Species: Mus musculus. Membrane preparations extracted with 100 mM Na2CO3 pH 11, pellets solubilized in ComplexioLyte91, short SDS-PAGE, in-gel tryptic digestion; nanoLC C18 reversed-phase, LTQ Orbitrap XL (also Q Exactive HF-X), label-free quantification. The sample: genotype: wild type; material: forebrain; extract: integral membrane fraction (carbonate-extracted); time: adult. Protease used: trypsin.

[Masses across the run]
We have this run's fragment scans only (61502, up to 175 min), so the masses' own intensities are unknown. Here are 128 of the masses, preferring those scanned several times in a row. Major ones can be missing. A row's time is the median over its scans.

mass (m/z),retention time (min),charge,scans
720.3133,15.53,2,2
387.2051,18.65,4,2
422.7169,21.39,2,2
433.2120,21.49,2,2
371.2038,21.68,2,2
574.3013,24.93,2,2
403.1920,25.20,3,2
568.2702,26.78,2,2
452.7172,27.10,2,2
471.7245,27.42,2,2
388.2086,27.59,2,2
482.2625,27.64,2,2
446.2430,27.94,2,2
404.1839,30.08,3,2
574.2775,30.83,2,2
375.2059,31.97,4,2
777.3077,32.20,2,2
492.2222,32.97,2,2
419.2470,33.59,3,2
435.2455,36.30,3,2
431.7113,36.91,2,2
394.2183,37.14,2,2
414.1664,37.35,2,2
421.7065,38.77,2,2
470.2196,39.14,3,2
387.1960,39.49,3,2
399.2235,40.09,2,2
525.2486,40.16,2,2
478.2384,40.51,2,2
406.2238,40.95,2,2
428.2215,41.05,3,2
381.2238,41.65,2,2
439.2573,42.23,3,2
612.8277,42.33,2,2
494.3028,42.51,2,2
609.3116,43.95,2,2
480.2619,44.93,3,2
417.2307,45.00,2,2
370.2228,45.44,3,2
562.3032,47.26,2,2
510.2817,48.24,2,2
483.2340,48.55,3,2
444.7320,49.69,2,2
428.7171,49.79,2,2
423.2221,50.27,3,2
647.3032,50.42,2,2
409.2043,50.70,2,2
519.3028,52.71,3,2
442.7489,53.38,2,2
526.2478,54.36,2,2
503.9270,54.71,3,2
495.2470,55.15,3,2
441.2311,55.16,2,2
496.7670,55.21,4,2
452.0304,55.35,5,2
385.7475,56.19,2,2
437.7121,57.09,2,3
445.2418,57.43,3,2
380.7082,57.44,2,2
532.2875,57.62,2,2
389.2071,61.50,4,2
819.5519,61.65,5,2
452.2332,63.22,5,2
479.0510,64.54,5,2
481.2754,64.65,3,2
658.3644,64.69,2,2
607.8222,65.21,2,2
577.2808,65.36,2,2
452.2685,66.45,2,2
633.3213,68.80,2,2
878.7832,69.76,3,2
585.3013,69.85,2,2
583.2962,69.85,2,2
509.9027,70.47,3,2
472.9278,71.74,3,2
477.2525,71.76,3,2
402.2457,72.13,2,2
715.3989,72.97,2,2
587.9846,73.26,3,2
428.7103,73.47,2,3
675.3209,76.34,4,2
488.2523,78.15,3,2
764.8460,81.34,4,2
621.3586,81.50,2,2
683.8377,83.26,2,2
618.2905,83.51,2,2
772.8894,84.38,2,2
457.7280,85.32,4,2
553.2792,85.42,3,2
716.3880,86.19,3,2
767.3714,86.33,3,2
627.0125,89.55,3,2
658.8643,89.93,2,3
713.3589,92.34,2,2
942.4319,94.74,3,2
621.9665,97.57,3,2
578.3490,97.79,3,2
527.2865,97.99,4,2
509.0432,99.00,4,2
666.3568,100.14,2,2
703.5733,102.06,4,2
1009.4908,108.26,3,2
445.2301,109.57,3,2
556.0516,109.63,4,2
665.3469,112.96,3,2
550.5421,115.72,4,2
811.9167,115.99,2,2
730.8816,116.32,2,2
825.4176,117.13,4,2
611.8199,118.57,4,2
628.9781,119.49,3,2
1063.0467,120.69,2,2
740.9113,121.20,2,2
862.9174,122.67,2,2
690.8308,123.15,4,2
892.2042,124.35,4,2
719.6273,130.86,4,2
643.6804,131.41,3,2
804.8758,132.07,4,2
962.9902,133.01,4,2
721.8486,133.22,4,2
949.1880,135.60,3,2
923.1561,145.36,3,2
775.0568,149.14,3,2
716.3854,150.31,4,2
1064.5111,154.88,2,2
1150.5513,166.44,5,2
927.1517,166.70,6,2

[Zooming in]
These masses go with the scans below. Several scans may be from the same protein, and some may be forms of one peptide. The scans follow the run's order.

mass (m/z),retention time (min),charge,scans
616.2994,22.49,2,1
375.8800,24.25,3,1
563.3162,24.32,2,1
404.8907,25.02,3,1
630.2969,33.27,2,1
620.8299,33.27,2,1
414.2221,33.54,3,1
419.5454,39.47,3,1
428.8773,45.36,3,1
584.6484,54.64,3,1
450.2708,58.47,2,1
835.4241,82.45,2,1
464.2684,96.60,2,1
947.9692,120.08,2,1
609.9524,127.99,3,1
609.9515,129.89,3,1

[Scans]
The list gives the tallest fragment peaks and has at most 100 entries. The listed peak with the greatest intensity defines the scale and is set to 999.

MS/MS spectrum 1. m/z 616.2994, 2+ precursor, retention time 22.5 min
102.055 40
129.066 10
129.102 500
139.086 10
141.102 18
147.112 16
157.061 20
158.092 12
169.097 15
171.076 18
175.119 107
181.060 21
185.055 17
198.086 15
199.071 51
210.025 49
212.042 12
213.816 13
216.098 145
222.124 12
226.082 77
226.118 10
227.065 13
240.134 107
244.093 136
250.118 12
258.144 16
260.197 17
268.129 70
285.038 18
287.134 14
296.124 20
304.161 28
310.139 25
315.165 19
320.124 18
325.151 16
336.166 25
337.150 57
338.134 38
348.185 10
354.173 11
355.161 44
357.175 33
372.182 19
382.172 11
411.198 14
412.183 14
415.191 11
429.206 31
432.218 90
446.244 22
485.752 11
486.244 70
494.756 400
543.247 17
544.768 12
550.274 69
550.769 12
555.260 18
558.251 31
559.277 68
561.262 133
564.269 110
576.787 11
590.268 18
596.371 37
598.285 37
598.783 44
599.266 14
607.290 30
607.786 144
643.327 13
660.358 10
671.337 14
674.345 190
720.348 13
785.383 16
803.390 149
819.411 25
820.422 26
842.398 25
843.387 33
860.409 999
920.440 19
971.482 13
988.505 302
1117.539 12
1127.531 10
Assigned peaks:
- 175.119: y1 +R
- 304.161: y2 +E
- 432.218: y3 +Q
- 561.262: y4 +E
- 674.345: y5 +I
- 803.390: y6 +E
- 860.409: y7 +G
- 988.505: y8 +K
- 494.756: y8++
- 1117.539: y9 +E
- 559.277: y9++
- 244.093: b2 +NE
- 372.182: b3 +K
- 429.206: b4 +G
- 558.251: b5 +E
- 671.337: b6 +I
- 336.166: b6++
- 158.092: y1-NH3
- 287.134: y2-NH3
- 415.191: y3-NH3
- 543.247: y4-H2O
- 785.383: y6-H2O
- 842.398: y7-H2O
- 843.387: y7-NH3
- 971.482: y8-NH3
- 485.752: y8-H2O++
- 486.244: y8-NH3++
- 550.274: y9-H2O++
- 550.769: y9-NH3++
- 226.082: b2-H2O
- 227.065: b2-NH3
- 354.173: b3-H2O
- 355.161: b3-NH3
- 411.198: b4-H2O
- 412.183: b4-NH3
- 216.098: a2
- 607.290: precursor-H2O++
- 607.786: precursor-NH3++
- 240.134: internal EK-H2O
- 258.144: internal EK
- 315.165: internal EKG
- 102.055: imm E
Putative IDs:
1) NEKGEIEQER - 0.99

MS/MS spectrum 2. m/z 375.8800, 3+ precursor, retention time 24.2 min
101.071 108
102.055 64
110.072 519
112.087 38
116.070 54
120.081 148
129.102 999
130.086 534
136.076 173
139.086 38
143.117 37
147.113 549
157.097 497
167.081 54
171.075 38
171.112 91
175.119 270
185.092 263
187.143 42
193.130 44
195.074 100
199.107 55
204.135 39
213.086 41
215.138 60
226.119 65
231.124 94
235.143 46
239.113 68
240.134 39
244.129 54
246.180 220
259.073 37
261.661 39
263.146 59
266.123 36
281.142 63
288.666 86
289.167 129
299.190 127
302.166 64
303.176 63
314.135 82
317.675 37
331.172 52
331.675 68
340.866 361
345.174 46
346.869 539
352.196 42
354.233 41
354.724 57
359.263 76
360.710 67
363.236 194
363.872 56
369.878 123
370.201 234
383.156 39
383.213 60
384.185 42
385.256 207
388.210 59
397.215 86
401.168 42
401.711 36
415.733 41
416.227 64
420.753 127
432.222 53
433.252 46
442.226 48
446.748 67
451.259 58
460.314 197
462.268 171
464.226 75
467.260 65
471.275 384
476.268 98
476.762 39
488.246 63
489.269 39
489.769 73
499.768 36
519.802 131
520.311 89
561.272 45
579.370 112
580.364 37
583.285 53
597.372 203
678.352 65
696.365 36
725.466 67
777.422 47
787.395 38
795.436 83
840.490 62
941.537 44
Assigned peaks:
- 147.113: y1 +K
- 246.180: y2 +V
- 359.263: y3 +L
- 460.314: y4 +T
- 597.372: y5 +H
- 299.190: y5++
- 725.466: y6 +K
- 363.236: y6++
- 840.490: y7 +D
- 420.753: y7++
- 941.537: y8 +T
- 471.275: y8++
- 519.802: y9++ +P
- 346.869: y9+++
- 185.092: b2 +SP
- 401.168: b4 +TD
- 384.185: b7++ +KHT
- 129.102: y1-H2O
- 130.086: y1-NH3
- 579.370: y5-H2O
- 354.233: y6-H2O++
- 354.724: y6-NH3++
- 462.268: y8-H2O++
- 167.081: b2-H2O
- 383.156: b4-H2O
- 432.222: b8-NH3++
- 157.097: a2
- 369.878: precursor-H2O+++
- 370.201: precursor-NH3+++
- 171.112: internal PT-CO
- 187.143: internal TL-CO
- 199.107: internal PT
- 215.138: internal TL
- 239.113: internal HT
- 244.129: internal DK
- 314.135: internal PTD
- 345.174: internal TDK
- 352.196: internal HTL
- 442.226: internal PTDK
- 110.072: imm H
Putative IDs:
1) SPTDKHTLVK - 0.99

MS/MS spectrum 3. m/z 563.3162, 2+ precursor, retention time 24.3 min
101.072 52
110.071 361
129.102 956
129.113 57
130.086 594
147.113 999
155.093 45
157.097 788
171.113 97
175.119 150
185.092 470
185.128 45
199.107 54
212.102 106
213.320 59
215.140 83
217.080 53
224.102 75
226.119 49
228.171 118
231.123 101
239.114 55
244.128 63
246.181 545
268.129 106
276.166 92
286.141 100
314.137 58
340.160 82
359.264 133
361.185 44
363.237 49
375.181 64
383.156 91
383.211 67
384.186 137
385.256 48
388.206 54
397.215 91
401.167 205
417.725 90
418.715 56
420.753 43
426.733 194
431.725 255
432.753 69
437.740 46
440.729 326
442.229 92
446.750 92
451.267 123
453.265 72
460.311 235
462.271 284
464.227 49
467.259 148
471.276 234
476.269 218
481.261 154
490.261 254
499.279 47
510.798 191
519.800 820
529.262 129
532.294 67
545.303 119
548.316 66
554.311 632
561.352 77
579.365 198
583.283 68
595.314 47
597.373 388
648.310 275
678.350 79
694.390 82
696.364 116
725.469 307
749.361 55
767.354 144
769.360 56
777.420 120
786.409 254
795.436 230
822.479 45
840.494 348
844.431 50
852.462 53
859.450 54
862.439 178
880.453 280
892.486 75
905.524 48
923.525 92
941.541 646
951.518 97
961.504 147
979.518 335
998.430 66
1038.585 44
Same neutral mass as scan 2, in a different charge state and at about the same time. Shared peaks include scan 2's y5, y6, y6++, y7, y7++, y8, y8++ and y9++.
Assigned peaks:
- 147.113: y1 +K
- 246.181: y2 +V
- 359.264: y3 +L
- 460.311: y4 +T
- 597.373: y5 +H
- 725.469: y6 +K
- 363.237: y6++
- 840.494: y7 +D
- 420.753: y7++
- 941.541: y8 +T
- 471.276: y8++
- 1038.585: y9 +P
- 519.800: y9++
- 185.092: b2 +SP
- 286.141: b3 +T
- 401.167: b4 +D
- 529.262: b5 +K
- 384.186: b7++ +HT
- 880.453: b8 +L
- 440.729: b8++
- 979.518: b9 +V
- 490.261: b9++
- 129.102: y1-H2O
- 130.086: y1-NH3
- 228.171: y2-H2O
- 579.365: y5-H2O
- 822.479: y7-H2O
- 923.525: y8-H2O
- 462.271: y8-H2O++
- 510.798: y9-H2O++
- 268.129: b3-H2O
- 383.156: b4-H2O
- 648.310: b6-H2O
- 749.361: b7-H2O
- 375.181: b7-H2O++
- 862.439: b8-H2O
- 431.725: b8-H2O++
- 961.504: b9-H2O
- 481.261: b9-H2O++
- 157.097: a2
- 852.462: a8
- 554.311: precursor-H2O++
- 171.113: internal PT-CO
- 199.107: internal PT
- 215.140: internal TL
- 217.080: internal TD
- 239.114: internal HT
- 244.128: internal DK
- 314.137: internal PTD
- 442.229: internal PTDK
- 451.267: internal HTLV
- 110.071: imm H
Putative IDs:
1) SPTDKHTLVK - 0.99

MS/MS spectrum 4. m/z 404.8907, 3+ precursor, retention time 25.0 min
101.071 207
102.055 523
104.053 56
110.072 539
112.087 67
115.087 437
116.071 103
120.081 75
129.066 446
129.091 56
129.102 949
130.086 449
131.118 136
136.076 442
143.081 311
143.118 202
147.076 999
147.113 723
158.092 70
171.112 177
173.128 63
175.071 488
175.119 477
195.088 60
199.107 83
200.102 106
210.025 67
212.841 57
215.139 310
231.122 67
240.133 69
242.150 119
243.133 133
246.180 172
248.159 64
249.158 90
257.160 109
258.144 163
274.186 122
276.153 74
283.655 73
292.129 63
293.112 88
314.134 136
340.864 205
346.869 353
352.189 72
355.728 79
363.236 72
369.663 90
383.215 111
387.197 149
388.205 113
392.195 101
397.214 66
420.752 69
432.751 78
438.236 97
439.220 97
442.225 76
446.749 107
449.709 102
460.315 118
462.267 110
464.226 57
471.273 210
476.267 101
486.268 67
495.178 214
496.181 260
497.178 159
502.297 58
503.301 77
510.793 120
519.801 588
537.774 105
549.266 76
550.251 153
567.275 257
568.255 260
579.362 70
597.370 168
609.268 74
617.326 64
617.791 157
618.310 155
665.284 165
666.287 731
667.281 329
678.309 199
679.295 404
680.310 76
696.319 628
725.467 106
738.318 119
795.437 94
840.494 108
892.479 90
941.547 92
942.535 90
Relative to scan 2, the neutral mass is about 87.03 Da heavier. Shared peaks include that scan's y6, y6++, y7, y7++, y8, y8++, y9++ and y9+++.
Assigned peaks:
- 147.113: y1 +K
- 246.180: y2 +V
- 460.315: y4 +TL
- 597.370: y5 +H
- 725.467: y6 +K
- 363.236: y6++
- 840.494: y7 +D
- 420.752: y7++
- 941.547: y8 +T
- 471.273: y8++
- 519.801: y9++ +P
- 346.869: y9+++
- 175.071: b2 +SS
- 129.102: y1-H2O
- 130.086: y1-NH3
- 579.362: y5-H2O
- 462.267: y8-H2O++
- 510.793: y9-H2O++
- 147.076: a2
- 314.134: internal PTD
- 110.072: imm H
Putative IDs:
1) SSPTDKHTLVK - 0.99

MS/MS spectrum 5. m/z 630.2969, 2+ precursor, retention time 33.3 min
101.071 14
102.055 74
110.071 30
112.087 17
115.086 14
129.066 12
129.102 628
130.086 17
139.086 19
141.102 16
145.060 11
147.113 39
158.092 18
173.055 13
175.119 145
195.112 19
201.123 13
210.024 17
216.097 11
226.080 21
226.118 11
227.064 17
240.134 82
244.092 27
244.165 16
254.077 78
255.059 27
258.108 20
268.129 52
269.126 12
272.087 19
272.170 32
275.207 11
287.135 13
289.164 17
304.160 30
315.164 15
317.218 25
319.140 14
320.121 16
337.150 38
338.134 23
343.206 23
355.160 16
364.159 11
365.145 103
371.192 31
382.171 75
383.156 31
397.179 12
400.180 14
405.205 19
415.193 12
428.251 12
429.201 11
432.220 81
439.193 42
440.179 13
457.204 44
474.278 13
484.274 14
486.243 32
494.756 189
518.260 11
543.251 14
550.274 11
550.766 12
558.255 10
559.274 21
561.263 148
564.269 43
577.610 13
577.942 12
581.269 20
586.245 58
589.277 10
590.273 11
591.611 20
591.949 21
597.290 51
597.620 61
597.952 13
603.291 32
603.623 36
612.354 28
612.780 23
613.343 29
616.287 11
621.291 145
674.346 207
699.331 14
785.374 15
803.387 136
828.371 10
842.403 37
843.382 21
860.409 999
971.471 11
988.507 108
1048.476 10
Relative to scan 1, the neutral mass is about 28.00 Da heavier. Shared peaks include scan 1's y3, y4, y5, y6, y7, y8, y8++ and y9++. Shifted by that mass: scan 1's b2 to 272.087, b3 to 400.180, b4 to 457.204, b5 to 586.245, b6 to 699.331.
Assigned peaks:
- 175.119: y1 +R
- 304.160: y2 +E
- 432.220: y3 +Q
- 561.263: y4 +E
- 674.346: y5 +I
- 803.387: y6 +E
- 860.409: y7 +G
- 988.507: y8 +K
- 494.756: y8++
- 559.274: y9++ +E
- 272.087: b2 +(fo)-NE
- 400.180: b3 +K
- 457.204: b4 +G
- 586.245: b5 +E
- 699.331: b6 +I
- 828.371: b7 +E
- 158.092: y1-NH3
- 287.135: y2-NH3
- 415.193: y3-NH3
- 543.251: y4-H2O
- 785.374: y6-H2O
- 842.403: y7-H2O
- 843.382: y7-NH3
- 971.471: y8-NH3
- 486.243: y8-NH3++
- 550.274: y9-H2O++
- 550.766: y9-NH3++
- 254.077: b2-H2O
- 255.059: b2-NH3
- 382.171: b3-H2O
- 383.156: b3-NH3
- 439.193: b4-H2O
- 440.179: b4-NH3
- 244.092: a2
- 558.255: a5
- 621.291: precursor-H2O++
- 258.108: internal EQ
- 315.164: internal EKG
- 371.192: internal IEQ
- 428.251: internal KGEI
- 429.201: internal GEIE
- 101.071: imm Q
- 102.055: imm E
- 112.087: imm R-NH3
Putative IDs:
1) (fo)-NEKGEIEQER - 0.90

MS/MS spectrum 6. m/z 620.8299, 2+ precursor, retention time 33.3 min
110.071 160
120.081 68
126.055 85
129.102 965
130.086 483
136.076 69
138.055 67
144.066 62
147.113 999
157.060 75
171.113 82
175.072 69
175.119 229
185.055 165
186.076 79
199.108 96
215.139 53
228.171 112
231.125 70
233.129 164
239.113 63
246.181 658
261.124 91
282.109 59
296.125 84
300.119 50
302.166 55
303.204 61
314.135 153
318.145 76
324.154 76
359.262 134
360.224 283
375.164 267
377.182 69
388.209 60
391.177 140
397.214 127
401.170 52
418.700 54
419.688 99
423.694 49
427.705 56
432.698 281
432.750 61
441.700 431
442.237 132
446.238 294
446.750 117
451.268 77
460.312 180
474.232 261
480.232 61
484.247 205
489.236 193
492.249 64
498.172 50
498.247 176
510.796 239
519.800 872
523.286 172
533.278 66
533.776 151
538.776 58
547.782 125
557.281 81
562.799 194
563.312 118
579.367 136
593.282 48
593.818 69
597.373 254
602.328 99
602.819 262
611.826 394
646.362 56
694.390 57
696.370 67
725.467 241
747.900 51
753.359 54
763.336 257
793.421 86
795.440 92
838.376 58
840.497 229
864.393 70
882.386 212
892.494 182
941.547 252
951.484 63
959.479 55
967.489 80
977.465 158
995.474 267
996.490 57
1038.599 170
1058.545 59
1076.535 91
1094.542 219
Against scan 4, the neutral mass is about 27.99 Da heavier. Recurring here: that scan's y1, y2, y4, y5, y6, y7, y8 and y9++.
Assigned peaks:
- 147.113: y1 +K
- 246.181: y2 +V
- 359.262: y3 +L
- 460.312: y4 +T
- 597.373: y5 +H
- 725.467: y6 +K
- 840.497: y7 +D
- 941.547: y8 +T
- 1038.599: y9 +P
- 519.800: y9++
- 563.312: y10++ +S
- 300.119: b3 +(fo)-SSP
- 401.170: b4 +T
- 391.177: b7++ +DKH
- 882.386: b8 +T
- 441.700: b8++
- 995.474: b9 +L
- 498.247: b9++
- 1094.542: b10 +V
- 547.782: b10++
- 129.102: y1-H2O
- 130.086: y1-NH3
- 228.171: y2-H2O
- 579.367: y5-H2O
- 510.796: y9-H2O++
- 185.055: b2-H2O
- 282.109: b3-H2O
- 314.135: b6-NH3++
- 763.336: b7-H2O
- 864.393: b8-H2O
- 432.698: b8-H2O++
- 977.465: b9-H2O
- 489.236: b9-H2O++
- 1076.535: b10-H2O
- 538.776: b10-H2O++
- 175.072: a2
- 967.489: a9
- 611.826: precursor-H2O++
- 171.113: internal PT-CO
- 199.108: internal PT
- 215.139: internal TL
- 239.113: internal HT
- 451.268: internal HTLV
- 110.071: imm H
Putative IDs:
1) (fo)-SSPTDKHTLVK - 0.80
2) S(fo)SPTDKHTLVK - 0.10
Positional isomers that this scan does not fully resolve.

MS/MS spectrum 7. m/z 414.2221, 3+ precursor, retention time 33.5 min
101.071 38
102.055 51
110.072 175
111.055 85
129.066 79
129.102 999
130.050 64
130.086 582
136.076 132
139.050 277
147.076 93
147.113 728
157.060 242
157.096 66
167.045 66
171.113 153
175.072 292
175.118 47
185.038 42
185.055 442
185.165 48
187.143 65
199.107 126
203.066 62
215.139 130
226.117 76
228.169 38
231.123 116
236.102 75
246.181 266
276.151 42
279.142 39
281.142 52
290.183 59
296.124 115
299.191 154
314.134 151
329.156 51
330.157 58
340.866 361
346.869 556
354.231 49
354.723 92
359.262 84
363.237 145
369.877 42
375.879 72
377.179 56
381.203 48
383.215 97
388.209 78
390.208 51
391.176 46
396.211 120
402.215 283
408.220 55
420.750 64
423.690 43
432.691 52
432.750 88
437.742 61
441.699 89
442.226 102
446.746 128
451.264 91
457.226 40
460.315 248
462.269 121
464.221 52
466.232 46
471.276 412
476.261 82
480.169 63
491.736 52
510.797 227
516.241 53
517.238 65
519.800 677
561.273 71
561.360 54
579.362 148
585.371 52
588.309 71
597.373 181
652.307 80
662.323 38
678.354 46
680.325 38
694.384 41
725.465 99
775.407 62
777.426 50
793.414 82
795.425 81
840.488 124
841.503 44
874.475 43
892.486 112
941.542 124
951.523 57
Against scan 4, the neutral mass is about 27.99 Da heavier. Recurring here: scan 4's y6, y6++, y7, y7++, y8, y8++, y9++ and y9+++. Shifted by that mass: scan 4's b2 to 203.066.
Assigned peaks:
- 147.113: y1 +K
- 246.181: y2 +V
- 359.262: y3 +L
- 460.315: y4 +T
- 597.373: y5 +H
- 299.191: y5++
- 725.465: y6 +K
- 363.237: y6++
- 840.488: y7 +D
- 420.750: y7++
- 941.542: y8 +T
- 471.276: y8++
- 519.800: y9++ +P
- 346.869: y9+++
- 375.879: y10+++ +S
- 203.066: b2 +(fo)-SS
- 391.176: b7++
- 441.699: b8++ +T
- 129.102: y1-H2O
- 130.086: y1-NH3
- 228.169: y2-H2O
- 579.362: y5-H2O
- 290.183: y5-H2O++
- 354.231: y6-H2O++
- 354.723: y6-NH3++
- 462.269: y8-H2O++
- 510.797: y9-H2O++
- 185.055: b2-H2O
- 314.134: b6-NH3++
- 432.691: b8-H2O++
- 175.072: a2
- 408.220: precursor-H2O+++
- 171.113: internal PT-CO
- 187.143: internal TL-CO
- 199.107: internal PT
- 215.139: internal TL
- 442.226: internal PTDK
- 451.264: internal HTLV
- 110.072: imm H
Putative IDs:
1) (fo)-SSPTDKHTLVK - 0.60
2) S(fo)SPTDKHTLVK - 0.15
3) SS(fo)PTDKHTLVK - 0.15
Positional isomers that this scan does not fully resolve.

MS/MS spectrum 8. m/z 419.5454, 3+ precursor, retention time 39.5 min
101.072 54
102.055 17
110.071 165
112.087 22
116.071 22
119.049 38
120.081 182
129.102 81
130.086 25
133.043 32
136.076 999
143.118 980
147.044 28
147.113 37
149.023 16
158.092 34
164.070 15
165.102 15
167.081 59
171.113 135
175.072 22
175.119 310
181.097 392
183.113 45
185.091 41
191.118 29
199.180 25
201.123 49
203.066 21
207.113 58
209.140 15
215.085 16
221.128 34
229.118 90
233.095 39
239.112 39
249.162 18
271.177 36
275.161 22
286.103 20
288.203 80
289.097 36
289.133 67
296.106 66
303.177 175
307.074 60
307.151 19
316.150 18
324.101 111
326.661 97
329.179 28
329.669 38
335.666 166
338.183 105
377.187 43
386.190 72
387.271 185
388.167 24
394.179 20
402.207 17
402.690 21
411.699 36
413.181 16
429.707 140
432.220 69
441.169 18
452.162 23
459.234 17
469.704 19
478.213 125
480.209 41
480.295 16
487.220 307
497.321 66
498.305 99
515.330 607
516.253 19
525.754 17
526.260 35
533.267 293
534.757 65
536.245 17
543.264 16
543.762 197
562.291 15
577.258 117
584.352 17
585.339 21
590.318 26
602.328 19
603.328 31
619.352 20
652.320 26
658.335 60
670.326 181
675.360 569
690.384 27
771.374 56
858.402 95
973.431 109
Assigned peaks:
- 175.119: y1 +R
- 303.177: y2 +Q
- 432.220: y3 +E
- 533.267: y4 +T
- 670.326: y5 +H
- 335.666: y5++
- 771.374: y6 +T
- 386.190: y6++
- 858.402: y7 +S
- 429.707: y7++
- 973.431: y8 +D
- 487.220: y8++
- 543.762: y9++ +I
- 171.113: b2 +GI
- 158.092: y1-NH3
- 652.320: y5-H2O
- 326.661: y5-H2O++
- 377.187: y6-H2O++
- 478.213: y8-H2O++
- 534.757: y9-H2O++
- 143.118: a2
- 175.072: internal DS-CO
- 201.123: internal ID-CO
- 203.066: internal DS
- 229.118: internal ID
- 239.112: internal TH
- 316.150: internal IDS
- 441.169: internal DSTH
- 101.072: imm Q
- 102.055: imm E
- 110.071: imm H
- 112.087: imm R-NH3
Putative IDs:
1) GIIDSTHTEQR - 0.99
Likely also present: YC(cam)AGLVR (2+, m/z 419.72): b2 324.101, y3 387.271, b4 452.162, y5 515.330, y6 675.360

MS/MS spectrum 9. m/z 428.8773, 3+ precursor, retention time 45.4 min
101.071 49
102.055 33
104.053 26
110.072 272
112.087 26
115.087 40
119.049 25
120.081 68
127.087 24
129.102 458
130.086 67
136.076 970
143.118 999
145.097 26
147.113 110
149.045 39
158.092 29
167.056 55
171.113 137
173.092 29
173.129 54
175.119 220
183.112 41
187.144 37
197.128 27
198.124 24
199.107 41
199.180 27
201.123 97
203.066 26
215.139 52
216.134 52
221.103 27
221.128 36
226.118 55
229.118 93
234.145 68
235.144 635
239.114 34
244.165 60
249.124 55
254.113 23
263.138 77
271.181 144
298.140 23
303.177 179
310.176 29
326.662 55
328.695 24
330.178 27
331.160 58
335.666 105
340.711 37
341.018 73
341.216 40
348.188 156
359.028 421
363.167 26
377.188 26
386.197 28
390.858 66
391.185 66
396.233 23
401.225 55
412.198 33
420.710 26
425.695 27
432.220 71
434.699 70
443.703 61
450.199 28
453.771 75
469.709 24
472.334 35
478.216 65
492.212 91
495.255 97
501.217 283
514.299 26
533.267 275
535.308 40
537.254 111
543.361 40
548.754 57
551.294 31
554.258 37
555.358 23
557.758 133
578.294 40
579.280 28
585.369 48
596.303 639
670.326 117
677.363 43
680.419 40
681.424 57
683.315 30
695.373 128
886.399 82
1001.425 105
Relative to scan 8, the neutral mass is about 28.00 Da heavier. Recurring here: that scan's b2, y1, y2, y3, y4, y5 and y5++. Moved by the same mass, divided by the ion's charge: scan 8's y7 to 886.399, y7++ to 443.703, y8 to 1001.425, y8++ to 501.217, y9++ to 557.758.
Assigned peaks:
- 175.119: y1 +R
- 303.177: y2 +Q
- 432.220: y3 +E
- 533.267: y4 +T
- 670.326: y5 +H
- 335.666: y5++
- 886.399: y7 +S(fo)T
- 443.703: y7++
- 1001.425: y8 +D
- 501.217: y8++
- 557.758: y9++ +I
- 171.113: b2 +GI
- 158.092: y1-NH3
- 326.662: y5-H2O++
- 377.188: y6-H2O++
- 434.699: y7-H2O++
- 492.212: y8-H2O++
- 548.754: y9-H2O++
- 143.118: a2
- 101.071: imm Q
- 102.055: imm E
- 110.072: imm H
- 112.087: imm R-NH3
Putative IDs:
1) GIIDS(fo)THTEQR - 0.70
2) GIIDST(fo)HTEQR - 0.15
Positional isomers that this scan does not fully resolve.

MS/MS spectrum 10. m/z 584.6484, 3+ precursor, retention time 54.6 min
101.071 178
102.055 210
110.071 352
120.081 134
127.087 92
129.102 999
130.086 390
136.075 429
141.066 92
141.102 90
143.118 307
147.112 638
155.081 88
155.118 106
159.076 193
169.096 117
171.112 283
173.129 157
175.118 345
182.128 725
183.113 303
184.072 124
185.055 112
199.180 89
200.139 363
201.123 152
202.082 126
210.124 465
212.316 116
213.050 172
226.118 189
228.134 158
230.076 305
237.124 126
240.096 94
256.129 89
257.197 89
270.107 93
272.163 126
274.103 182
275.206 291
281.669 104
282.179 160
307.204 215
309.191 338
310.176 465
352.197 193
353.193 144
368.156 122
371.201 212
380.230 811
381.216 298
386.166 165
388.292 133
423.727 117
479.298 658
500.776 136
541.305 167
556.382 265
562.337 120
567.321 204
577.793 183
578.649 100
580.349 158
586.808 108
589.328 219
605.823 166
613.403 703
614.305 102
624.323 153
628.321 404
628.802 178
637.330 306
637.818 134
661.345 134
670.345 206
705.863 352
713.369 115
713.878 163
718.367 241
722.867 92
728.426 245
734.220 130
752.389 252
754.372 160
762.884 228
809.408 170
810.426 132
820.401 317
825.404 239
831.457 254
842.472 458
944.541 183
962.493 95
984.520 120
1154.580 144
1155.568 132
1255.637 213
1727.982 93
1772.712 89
Assigned peaks: -
Putative IDs: no peptide assigned

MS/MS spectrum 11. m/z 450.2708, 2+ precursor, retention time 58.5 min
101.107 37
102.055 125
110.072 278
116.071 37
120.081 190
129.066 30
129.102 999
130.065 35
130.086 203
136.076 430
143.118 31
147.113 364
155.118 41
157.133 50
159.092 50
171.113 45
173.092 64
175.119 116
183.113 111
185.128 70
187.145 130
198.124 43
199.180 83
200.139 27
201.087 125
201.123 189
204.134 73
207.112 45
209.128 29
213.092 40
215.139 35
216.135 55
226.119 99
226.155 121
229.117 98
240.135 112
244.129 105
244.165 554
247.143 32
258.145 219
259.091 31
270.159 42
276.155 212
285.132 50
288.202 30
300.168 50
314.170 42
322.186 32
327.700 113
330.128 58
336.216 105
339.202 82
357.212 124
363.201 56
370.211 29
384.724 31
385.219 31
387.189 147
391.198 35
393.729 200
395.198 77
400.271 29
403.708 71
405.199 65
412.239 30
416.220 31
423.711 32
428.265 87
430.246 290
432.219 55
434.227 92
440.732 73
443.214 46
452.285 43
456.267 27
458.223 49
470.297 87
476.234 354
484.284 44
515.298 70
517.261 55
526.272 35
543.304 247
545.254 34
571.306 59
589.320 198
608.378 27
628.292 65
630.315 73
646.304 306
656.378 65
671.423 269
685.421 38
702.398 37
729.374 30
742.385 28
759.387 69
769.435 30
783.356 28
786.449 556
Assigned peaks:
- 147.113: y1 +K
- 244.165: y2 +P
- 430.246: y3 +W
- 671.423: y5 +KI
- 336.216: y5++
- 786.449: y6 +D
- 393.729: y6++
- 229.117: b2 +ID
- 357.212: b3 +K
- 470.297: b4 +I
- 656.378: b5 +W
- 129.102: y1-H2O
- 130.086: y1-NH3
- 226.155: y2-H2O
- 327.700: y5-NH3++
- 384.724: y6-H2O++
- 385.219: y6-NH3++
- 339.202: b3-H2O
- 452.285: b4-H2O
- 201.123: a2
- 428.265: internal KIW
- 101.107: imm K
- 159.092: imm W
Putative IDs:
1) IDKIWPK - 0.50
2) LDKIWPK - 0.50
These differ only by I and L, which have the same mass.
Likely also present: TSKAEELLAEEK (3+, m/z 449.90): y2 276.155, y3 405.199, y4 476.234, b5 517.261, y5 589.320, b6 646.304, y6 702.398, b7 759.387

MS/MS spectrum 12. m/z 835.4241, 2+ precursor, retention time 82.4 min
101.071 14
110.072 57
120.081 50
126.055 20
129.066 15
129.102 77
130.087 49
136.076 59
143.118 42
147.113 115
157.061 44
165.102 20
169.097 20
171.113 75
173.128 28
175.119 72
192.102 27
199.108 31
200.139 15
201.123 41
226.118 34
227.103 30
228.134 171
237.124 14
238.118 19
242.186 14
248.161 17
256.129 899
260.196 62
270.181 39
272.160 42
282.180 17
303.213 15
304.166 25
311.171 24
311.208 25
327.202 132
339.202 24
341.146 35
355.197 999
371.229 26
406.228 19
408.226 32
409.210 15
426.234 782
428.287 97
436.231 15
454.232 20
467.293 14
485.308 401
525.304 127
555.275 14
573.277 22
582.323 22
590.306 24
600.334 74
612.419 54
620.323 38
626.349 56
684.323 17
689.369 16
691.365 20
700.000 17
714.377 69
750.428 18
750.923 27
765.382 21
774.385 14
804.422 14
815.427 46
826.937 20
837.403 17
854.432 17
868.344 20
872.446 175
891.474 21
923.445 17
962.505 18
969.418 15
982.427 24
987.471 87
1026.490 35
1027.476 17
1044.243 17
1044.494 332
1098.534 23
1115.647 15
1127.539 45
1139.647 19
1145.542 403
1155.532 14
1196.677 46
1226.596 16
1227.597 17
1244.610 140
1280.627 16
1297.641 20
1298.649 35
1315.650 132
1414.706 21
Assigned peaks:
- 147.113: y1 +K
- 260.196: y2 +L
- 428.287: y4 +PA
- 485.308: y5 +G
- 600.334: y6 +D
- 714.377: y7 +N
- 815.427: y8 +T
- 872.446: y9 +G
- 987.471: y10 +D
- 1044.494: y11 +G
- 1145.542: y12 +T
- 573.277: y12++
- 1244.610: y13 +V
- 1315.650: y14 +A
- 1414.706: y15 +V
- 157.061: b1 +(fo)-Q
- 256.129: b2 +V
- 355.197: b3 +V
- 426.234: b4 +A
- 525.304: b5 +V
- 626.349: b6 +T
- 129.102: y1-H2O
- 130.087: y1-NH3
- 242.186: y2-H2O
- 582.323: y6-H2O
- 854.432: y9-H2O
- 1026.490: y11-H2O
- 1027.476: y11-NH3
- 1127.539: y12-H2O
- 1226.596: y13-H2O
- 1297.641: y14-H2O
- 238.118: b2-H2O
- 408.226: b4-H2O
- 409.210: b4-NH3
- 837.403: b9-H2O
- 129.066: a1
- 228.134: a2
- 327.202: a3
- 143.118: internal VA-CO
- 169.097: internal PA
- 171.113: internal VA
- 173.128: internal VT-CO
- 201.123: internal VT
- 226.118: internal GPA
- 270.181: internal VVA
- 272.160: internal AVT
- 282.180: internal PAL
- 339.202: internal GPAL
- 341.146: internal DGPA
- 371.229: internal VAVT
- 101.071: imm Q
- 1227.597: y13-H2O iso1
Putative IDs:
1) (fo)-QVVAVTGDGTNDGPALK - 0.90

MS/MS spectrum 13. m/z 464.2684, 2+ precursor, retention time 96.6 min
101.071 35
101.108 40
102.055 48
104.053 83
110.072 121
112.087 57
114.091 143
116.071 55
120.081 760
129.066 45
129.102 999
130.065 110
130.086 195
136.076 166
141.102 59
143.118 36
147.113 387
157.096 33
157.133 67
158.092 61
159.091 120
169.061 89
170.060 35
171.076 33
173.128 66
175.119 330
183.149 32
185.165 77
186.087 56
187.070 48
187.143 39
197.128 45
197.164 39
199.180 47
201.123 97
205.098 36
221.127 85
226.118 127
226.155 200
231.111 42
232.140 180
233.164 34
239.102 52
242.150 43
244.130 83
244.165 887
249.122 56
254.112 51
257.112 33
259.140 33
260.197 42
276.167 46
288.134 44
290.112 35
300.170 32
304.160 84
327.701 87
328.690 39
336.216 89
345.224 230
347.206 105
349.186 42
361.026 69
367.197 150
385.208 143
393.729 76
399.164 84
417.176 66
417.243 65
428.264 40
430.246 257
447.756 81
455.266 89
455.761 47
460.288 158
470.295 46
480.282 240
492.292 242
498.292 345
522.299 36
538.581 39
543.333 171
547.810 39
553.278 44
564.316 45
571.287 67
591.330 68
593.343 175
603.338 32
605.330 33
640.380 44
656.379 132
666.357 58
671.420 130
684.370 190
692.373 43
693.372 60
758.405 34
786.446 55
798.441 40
Assigned peaks:
- 147.113: y1 +K
- 244.165: y2 +P
- 430.246: y3 +W
- 543.333: y4 +I
- 671.420: y5 +K
- 336.216: y5++
- 786.446: y6 +D
- 393.729: y6++
- 257.112: b2 +(fo)-ID
- 385.208: b3 +K
- 498.292: b4 +I
- 684.370: b5 +W
- 129.102: y1-H2O
- 130.086: y1-NH3
- 226.155: y2-H2O
- 327.701: y5-NH3++
- 239.102: b2-H2O
- 367.197: b3-H2O
- 480.282: b4-H2O
- 666.357: b5-H2O
- 114.091: a1
- 470.295: a4
- 656.379: a5
- 455.266: precursor-H2O++
- 428.264: internal KIW
- 101.108: imm K
- 159.091: imm W
Putative IDs:
1) (fo)-IDKIWPK - 0.45
2) (fo)-LDKIWPK - 0.45
These differ only by I and L, which have the same mass.

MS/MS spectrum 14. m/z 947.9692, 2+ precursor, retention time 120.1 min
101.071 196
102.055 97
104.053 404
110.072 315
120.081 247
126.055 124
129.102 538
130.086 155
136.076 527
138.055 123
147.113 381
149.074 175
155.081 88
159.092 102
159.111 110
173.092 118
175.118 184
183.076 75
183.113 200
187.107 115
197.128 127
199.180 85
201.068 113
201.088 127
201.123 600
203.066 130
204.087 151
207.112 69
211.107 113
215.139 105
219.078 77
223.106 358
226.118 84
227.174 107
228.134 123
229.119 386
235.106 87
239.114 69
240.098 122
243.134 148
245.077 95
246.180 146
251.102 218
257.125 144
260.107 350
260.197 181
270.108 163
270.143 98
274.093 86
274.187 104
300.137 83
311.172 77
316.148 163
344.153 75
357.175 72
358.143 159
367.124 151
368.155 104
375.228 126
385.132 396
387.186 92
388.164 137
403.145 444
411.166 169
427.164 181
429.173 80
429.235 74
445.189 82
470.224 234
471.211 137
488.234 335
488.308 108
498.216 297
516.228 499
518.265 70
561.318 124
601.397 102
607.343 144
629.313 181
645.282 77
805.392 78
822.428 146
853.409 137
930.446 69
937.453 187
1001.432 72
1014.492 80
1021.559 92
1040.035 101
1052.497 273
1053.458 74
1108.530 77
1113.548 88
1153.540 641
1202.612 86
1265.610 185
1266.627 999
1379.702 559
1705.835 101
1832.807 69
Assigned peaks:
- 147.113: y1 +K
- 246.180: y2 +V
- 561.318: y5 +S(fo)SI
- 822.428: y7 +NF
- 937.453: y8 +D
- 1052.497: y9 +D
- 1153.540: y10 +T
- 1266.627: y11 +L
- 1379.702: y12 +I
- 201.088: b2 +EA
- 403.145: b4 +SD
- 516.228: b5 +I
- 629.313: b6 +I
- 129.102: y1-H2O
- 130.086: y1-NH3
- 183.076: b2-H2O
- 270.108: b3-H2O
- 385.132: b4-H2O
- 498.216: b5-H2O
- 102.055: a1
- 173.092: a2
- 488.234: a5
- 316.148: internal SDI
- 387.186: internal ASDI
- 429.235: internal SDII
- 445.189: internal LTDD
- 120.081: imm F
Putative IDs:
1) EASDIILTDDNFS(fo)SIVK - 0.45
2) EASDIILTDDNFSS(fo)IVK - 0.40
Positional isomers that this scan does not fully resolve.

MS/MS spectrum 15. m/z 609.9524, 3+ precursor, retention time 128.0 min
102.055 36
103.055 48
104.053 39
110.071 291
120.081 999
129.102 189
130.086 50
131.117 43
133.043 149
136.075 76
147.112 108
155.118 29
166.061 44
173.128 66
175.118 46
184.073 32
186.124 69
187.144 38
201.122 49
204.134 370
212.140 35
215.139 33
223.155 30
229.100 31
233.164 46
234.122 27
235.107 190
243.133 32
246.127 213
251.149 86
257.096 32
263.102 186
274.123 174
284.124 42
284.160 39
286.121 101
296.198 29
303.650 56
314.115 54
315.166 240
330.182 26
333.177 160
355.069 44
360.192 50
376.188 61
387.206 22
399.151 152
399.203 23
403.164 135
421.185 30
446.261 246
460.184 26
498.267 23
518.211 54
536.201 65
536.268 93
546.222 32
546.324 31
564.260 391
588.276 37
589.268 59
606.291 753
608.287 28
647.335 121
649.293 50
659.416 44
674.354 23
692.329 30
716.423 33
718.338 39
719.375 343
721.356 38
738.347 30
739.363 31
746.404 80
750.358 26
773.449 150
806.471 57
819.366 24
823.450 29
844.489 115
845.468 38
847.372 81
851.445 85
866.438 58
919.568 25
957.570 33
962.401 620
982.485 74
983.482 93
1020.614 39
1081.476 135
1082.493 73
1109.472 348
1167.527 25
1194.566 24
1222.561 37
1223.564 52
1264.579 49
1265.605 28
Assigned peaks:
- 147.112: y1 +K
- 204.134: y2 +G
- 333.177: y3 +E
- 446.261: y4 +L
- 606.291: y5 +C(cam)
- 303.650: y5++
- 719.375: y6 +L
- 360.192: y6++
- 866.438: y7 +F
- 1167.527: y10 +GED
- 1264.579: y11 +P
- 314.115: b3 +C(pyrocam)GI
- 564.260: b5 +IH
- 718.338: b7 +PG
- 847.372: b8 +E
- 962.401: b9 +D
- 1109.472: b10 +F
- 1222.561: b11 +L
- 129.102: y1-H2O
- 130.086: y1-NH3
- 186.124: y2-H2O
- 315.166: y3-H2O
- 588.276: y5-H2O
- 589.268: y5-NH3
- 692.329: y12-H2O++
- 286.121: a3
- 536.268: a5
- 1081.476: a10
- 1194.566: a11
- 215.139: internal LE-CO
- 223.155: internal IH-CO
- 235.107: internal DF-CO
- 243.133: internal LE
- 246.127: internal LC(cam)-CO
- 251.149: internal IH
- 263.102: internal DF
- 274.123: internal LC(cam)
- 284.124: internal PGE
- 376.188: internal DFL
- 387.206: internal LC(cam)L
- 399.151: internal PGED
- 403.164: internal C(cam)LE
- 421.185: internal HPGE
- 460.184: internal C(cam)LEG
- 546.222: internal PGEDF
- 102.055: imm E
- 110.071: imm H
- 120.081: imm F
- 133.043: imm C(cam)
- 1223.564: b11 iso1
Putative IDs:
1) C(pyrocam)GIIHPGEDFLC(cam)LEGK - 0.25
2) C(pyrocam)GILHPGEDFLC(cam)LEGK - 0.25
These differ only by I and L, which have the same mass.

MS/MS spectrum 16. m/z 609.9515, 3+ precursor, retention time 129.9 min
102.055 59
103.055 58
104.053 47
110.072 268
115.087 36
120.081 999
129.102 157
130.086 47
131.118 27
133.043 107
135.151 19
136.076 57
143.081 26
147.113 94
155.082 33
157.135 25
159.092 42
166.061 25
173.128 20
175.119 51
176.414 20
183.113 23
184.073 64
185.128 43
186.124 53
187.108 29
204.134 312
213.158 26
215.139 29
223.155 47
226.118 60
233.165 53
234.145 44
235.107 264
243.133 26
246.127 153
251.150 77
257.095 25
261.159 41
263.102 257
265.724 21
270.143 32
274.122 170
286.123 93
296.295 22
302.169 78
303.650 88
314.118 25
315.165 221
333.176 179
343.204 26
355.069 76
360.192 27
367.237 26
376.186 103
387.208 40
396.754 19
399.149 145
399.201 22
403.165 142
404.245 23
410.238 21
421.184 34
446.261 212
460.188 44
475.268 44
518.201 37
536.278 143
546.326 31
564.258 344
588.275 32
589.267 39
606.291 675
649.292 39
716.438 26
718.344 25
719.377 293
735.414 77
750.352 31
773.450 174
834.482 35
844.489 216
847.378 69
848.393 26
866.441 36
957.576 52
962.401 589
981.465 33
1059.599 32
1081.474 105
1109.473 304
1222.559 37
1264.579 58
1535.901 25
Assigned peaks:
- 147.113: y1 +K
- 204.134: y2 +G
- 333.176: y3 +E
- 446.261: y4 +L
- 606.291: y5 +C(cam)
- 303.650: y5++
- 719.377: y6 +L
- 360.192: y6++
- 866.441: y7 +F
- 981.465: y8 +D
- 1264.579: y11 +PGE
- 314.118: b3 +C(pyrocam)GI
- 564.258: b5 +IH
- 718.344: b7 +PG
- 847.378: b8 +E
- 962.401: b9 +D
- 1109.473: b10 +F
- 1222.559: b11 +L
- 129.102: y1-H2O
- 130.086: y1-NH3
- 186.124: y2-H2O
- 187.108: y2-NH3
- 315.165: y3-H2O
- 588.275: y5-H2O
- 589.267: y5-NH3
- 286.123: a3
- 1081.474: a10
- 155.082: internal PG
- 215.139: internal LE-CO
- 223.155: internal IH-CO
- 233.165: internal FL-CO
- 235.107: internal DF-CO
- 243.133: internal LE
- 246.127: internal LC(cam)-CO
- 251.150: internal IH
- 261.159: internal FL
- 263.102: internal DF
- 274.122: internal LC(cam)
- 376.186: internal DFL
- 387.208: internal LC(cam)L
- 399.149: internal PGED
- 403.165: internal C(cam)LE
- 421.184: internal HPGE
- 460.188: internal C(cam)LEG
- 102.055: imm E
- 110.072: imm H
- 120.081: imm F
- 133.043: imm C(cam)
Putative IDs:
1) C(pyrocam)GIIHPGEDFLC(cam)LEGK - 0.20
2) C(pyrocam)GILHPGEDFLC(cam)LEGK - 0.20
These differ only by I and L, which have the same mass.

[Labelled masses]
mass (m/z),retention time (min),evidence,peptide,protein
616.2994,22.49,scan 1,NEKGEIEQER,Atp2b2 (or a close relative)
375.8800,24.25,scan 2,SPTDKHTLVK,Atp2b2 (or a close relative)
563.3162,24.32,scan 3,SPTDKHTLVK,Atp2b2 (or a close relative)
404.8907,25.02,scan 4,SSPTDKHTLVK,Atp2b2 (or a close relative)
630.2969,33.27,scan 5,(fo)-NEKGEIEQER,Atp2b2 (or a close relative)
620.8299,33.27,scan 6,(fo)-SSPTDKHTLVK (site uncertain),Atp2b2 (or a close relative)
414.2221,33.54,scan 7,(fo)-SSPTDKHTLVK (site uncertain),Atp2b2 (or a close relative)
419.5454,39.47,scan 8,GIIDSTHTEQR,Atp2b2
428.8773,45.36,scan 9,GIIDS(fo)THTEQR (site uncertain),Atp2b2
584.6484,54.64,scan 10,unknown,-
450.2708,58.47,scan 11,IDKIWPK (I or L uncertain),Atp2b2 (or a close relative)
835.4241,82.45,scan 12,(fo)-QVVAVTGDGTNDGPALK,Atp2b2 (or a close relative)
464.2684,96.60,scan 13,(fo)-IDKIWPK (I or L uncertain),Atp2b2 (or a close relative)
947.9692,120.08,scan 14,EASDIILTDDNFS(fo)SIVK (site uncertain),Atp2b2
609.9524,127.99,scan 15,C(pyrocam)GIIHPGEDFLC(cam)LEGK (only a guess),"Atp2b2 (or a close relative), if the peptide is right"
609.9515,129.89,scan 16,C(pyrocam)GIIHPGEDFLC(cam)LEGK (only a guess),"Atp2b2 (or a close relative), if the peptide is right"

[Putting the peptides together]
- Scans 1, 2, 3, 4, 5, 6, 7, 8, 9, 11, 12, 13 and 14: 7 peptides of Plasma membrane calcium-transporting ATPase 2 (Atp2b2, Q9R0K7). These scans cover residues 723-739, 746-784 and 802-818 of its 1198 residues. 5 of the peptides could also come from a close relative. Scans 15 and 16 may belong here too.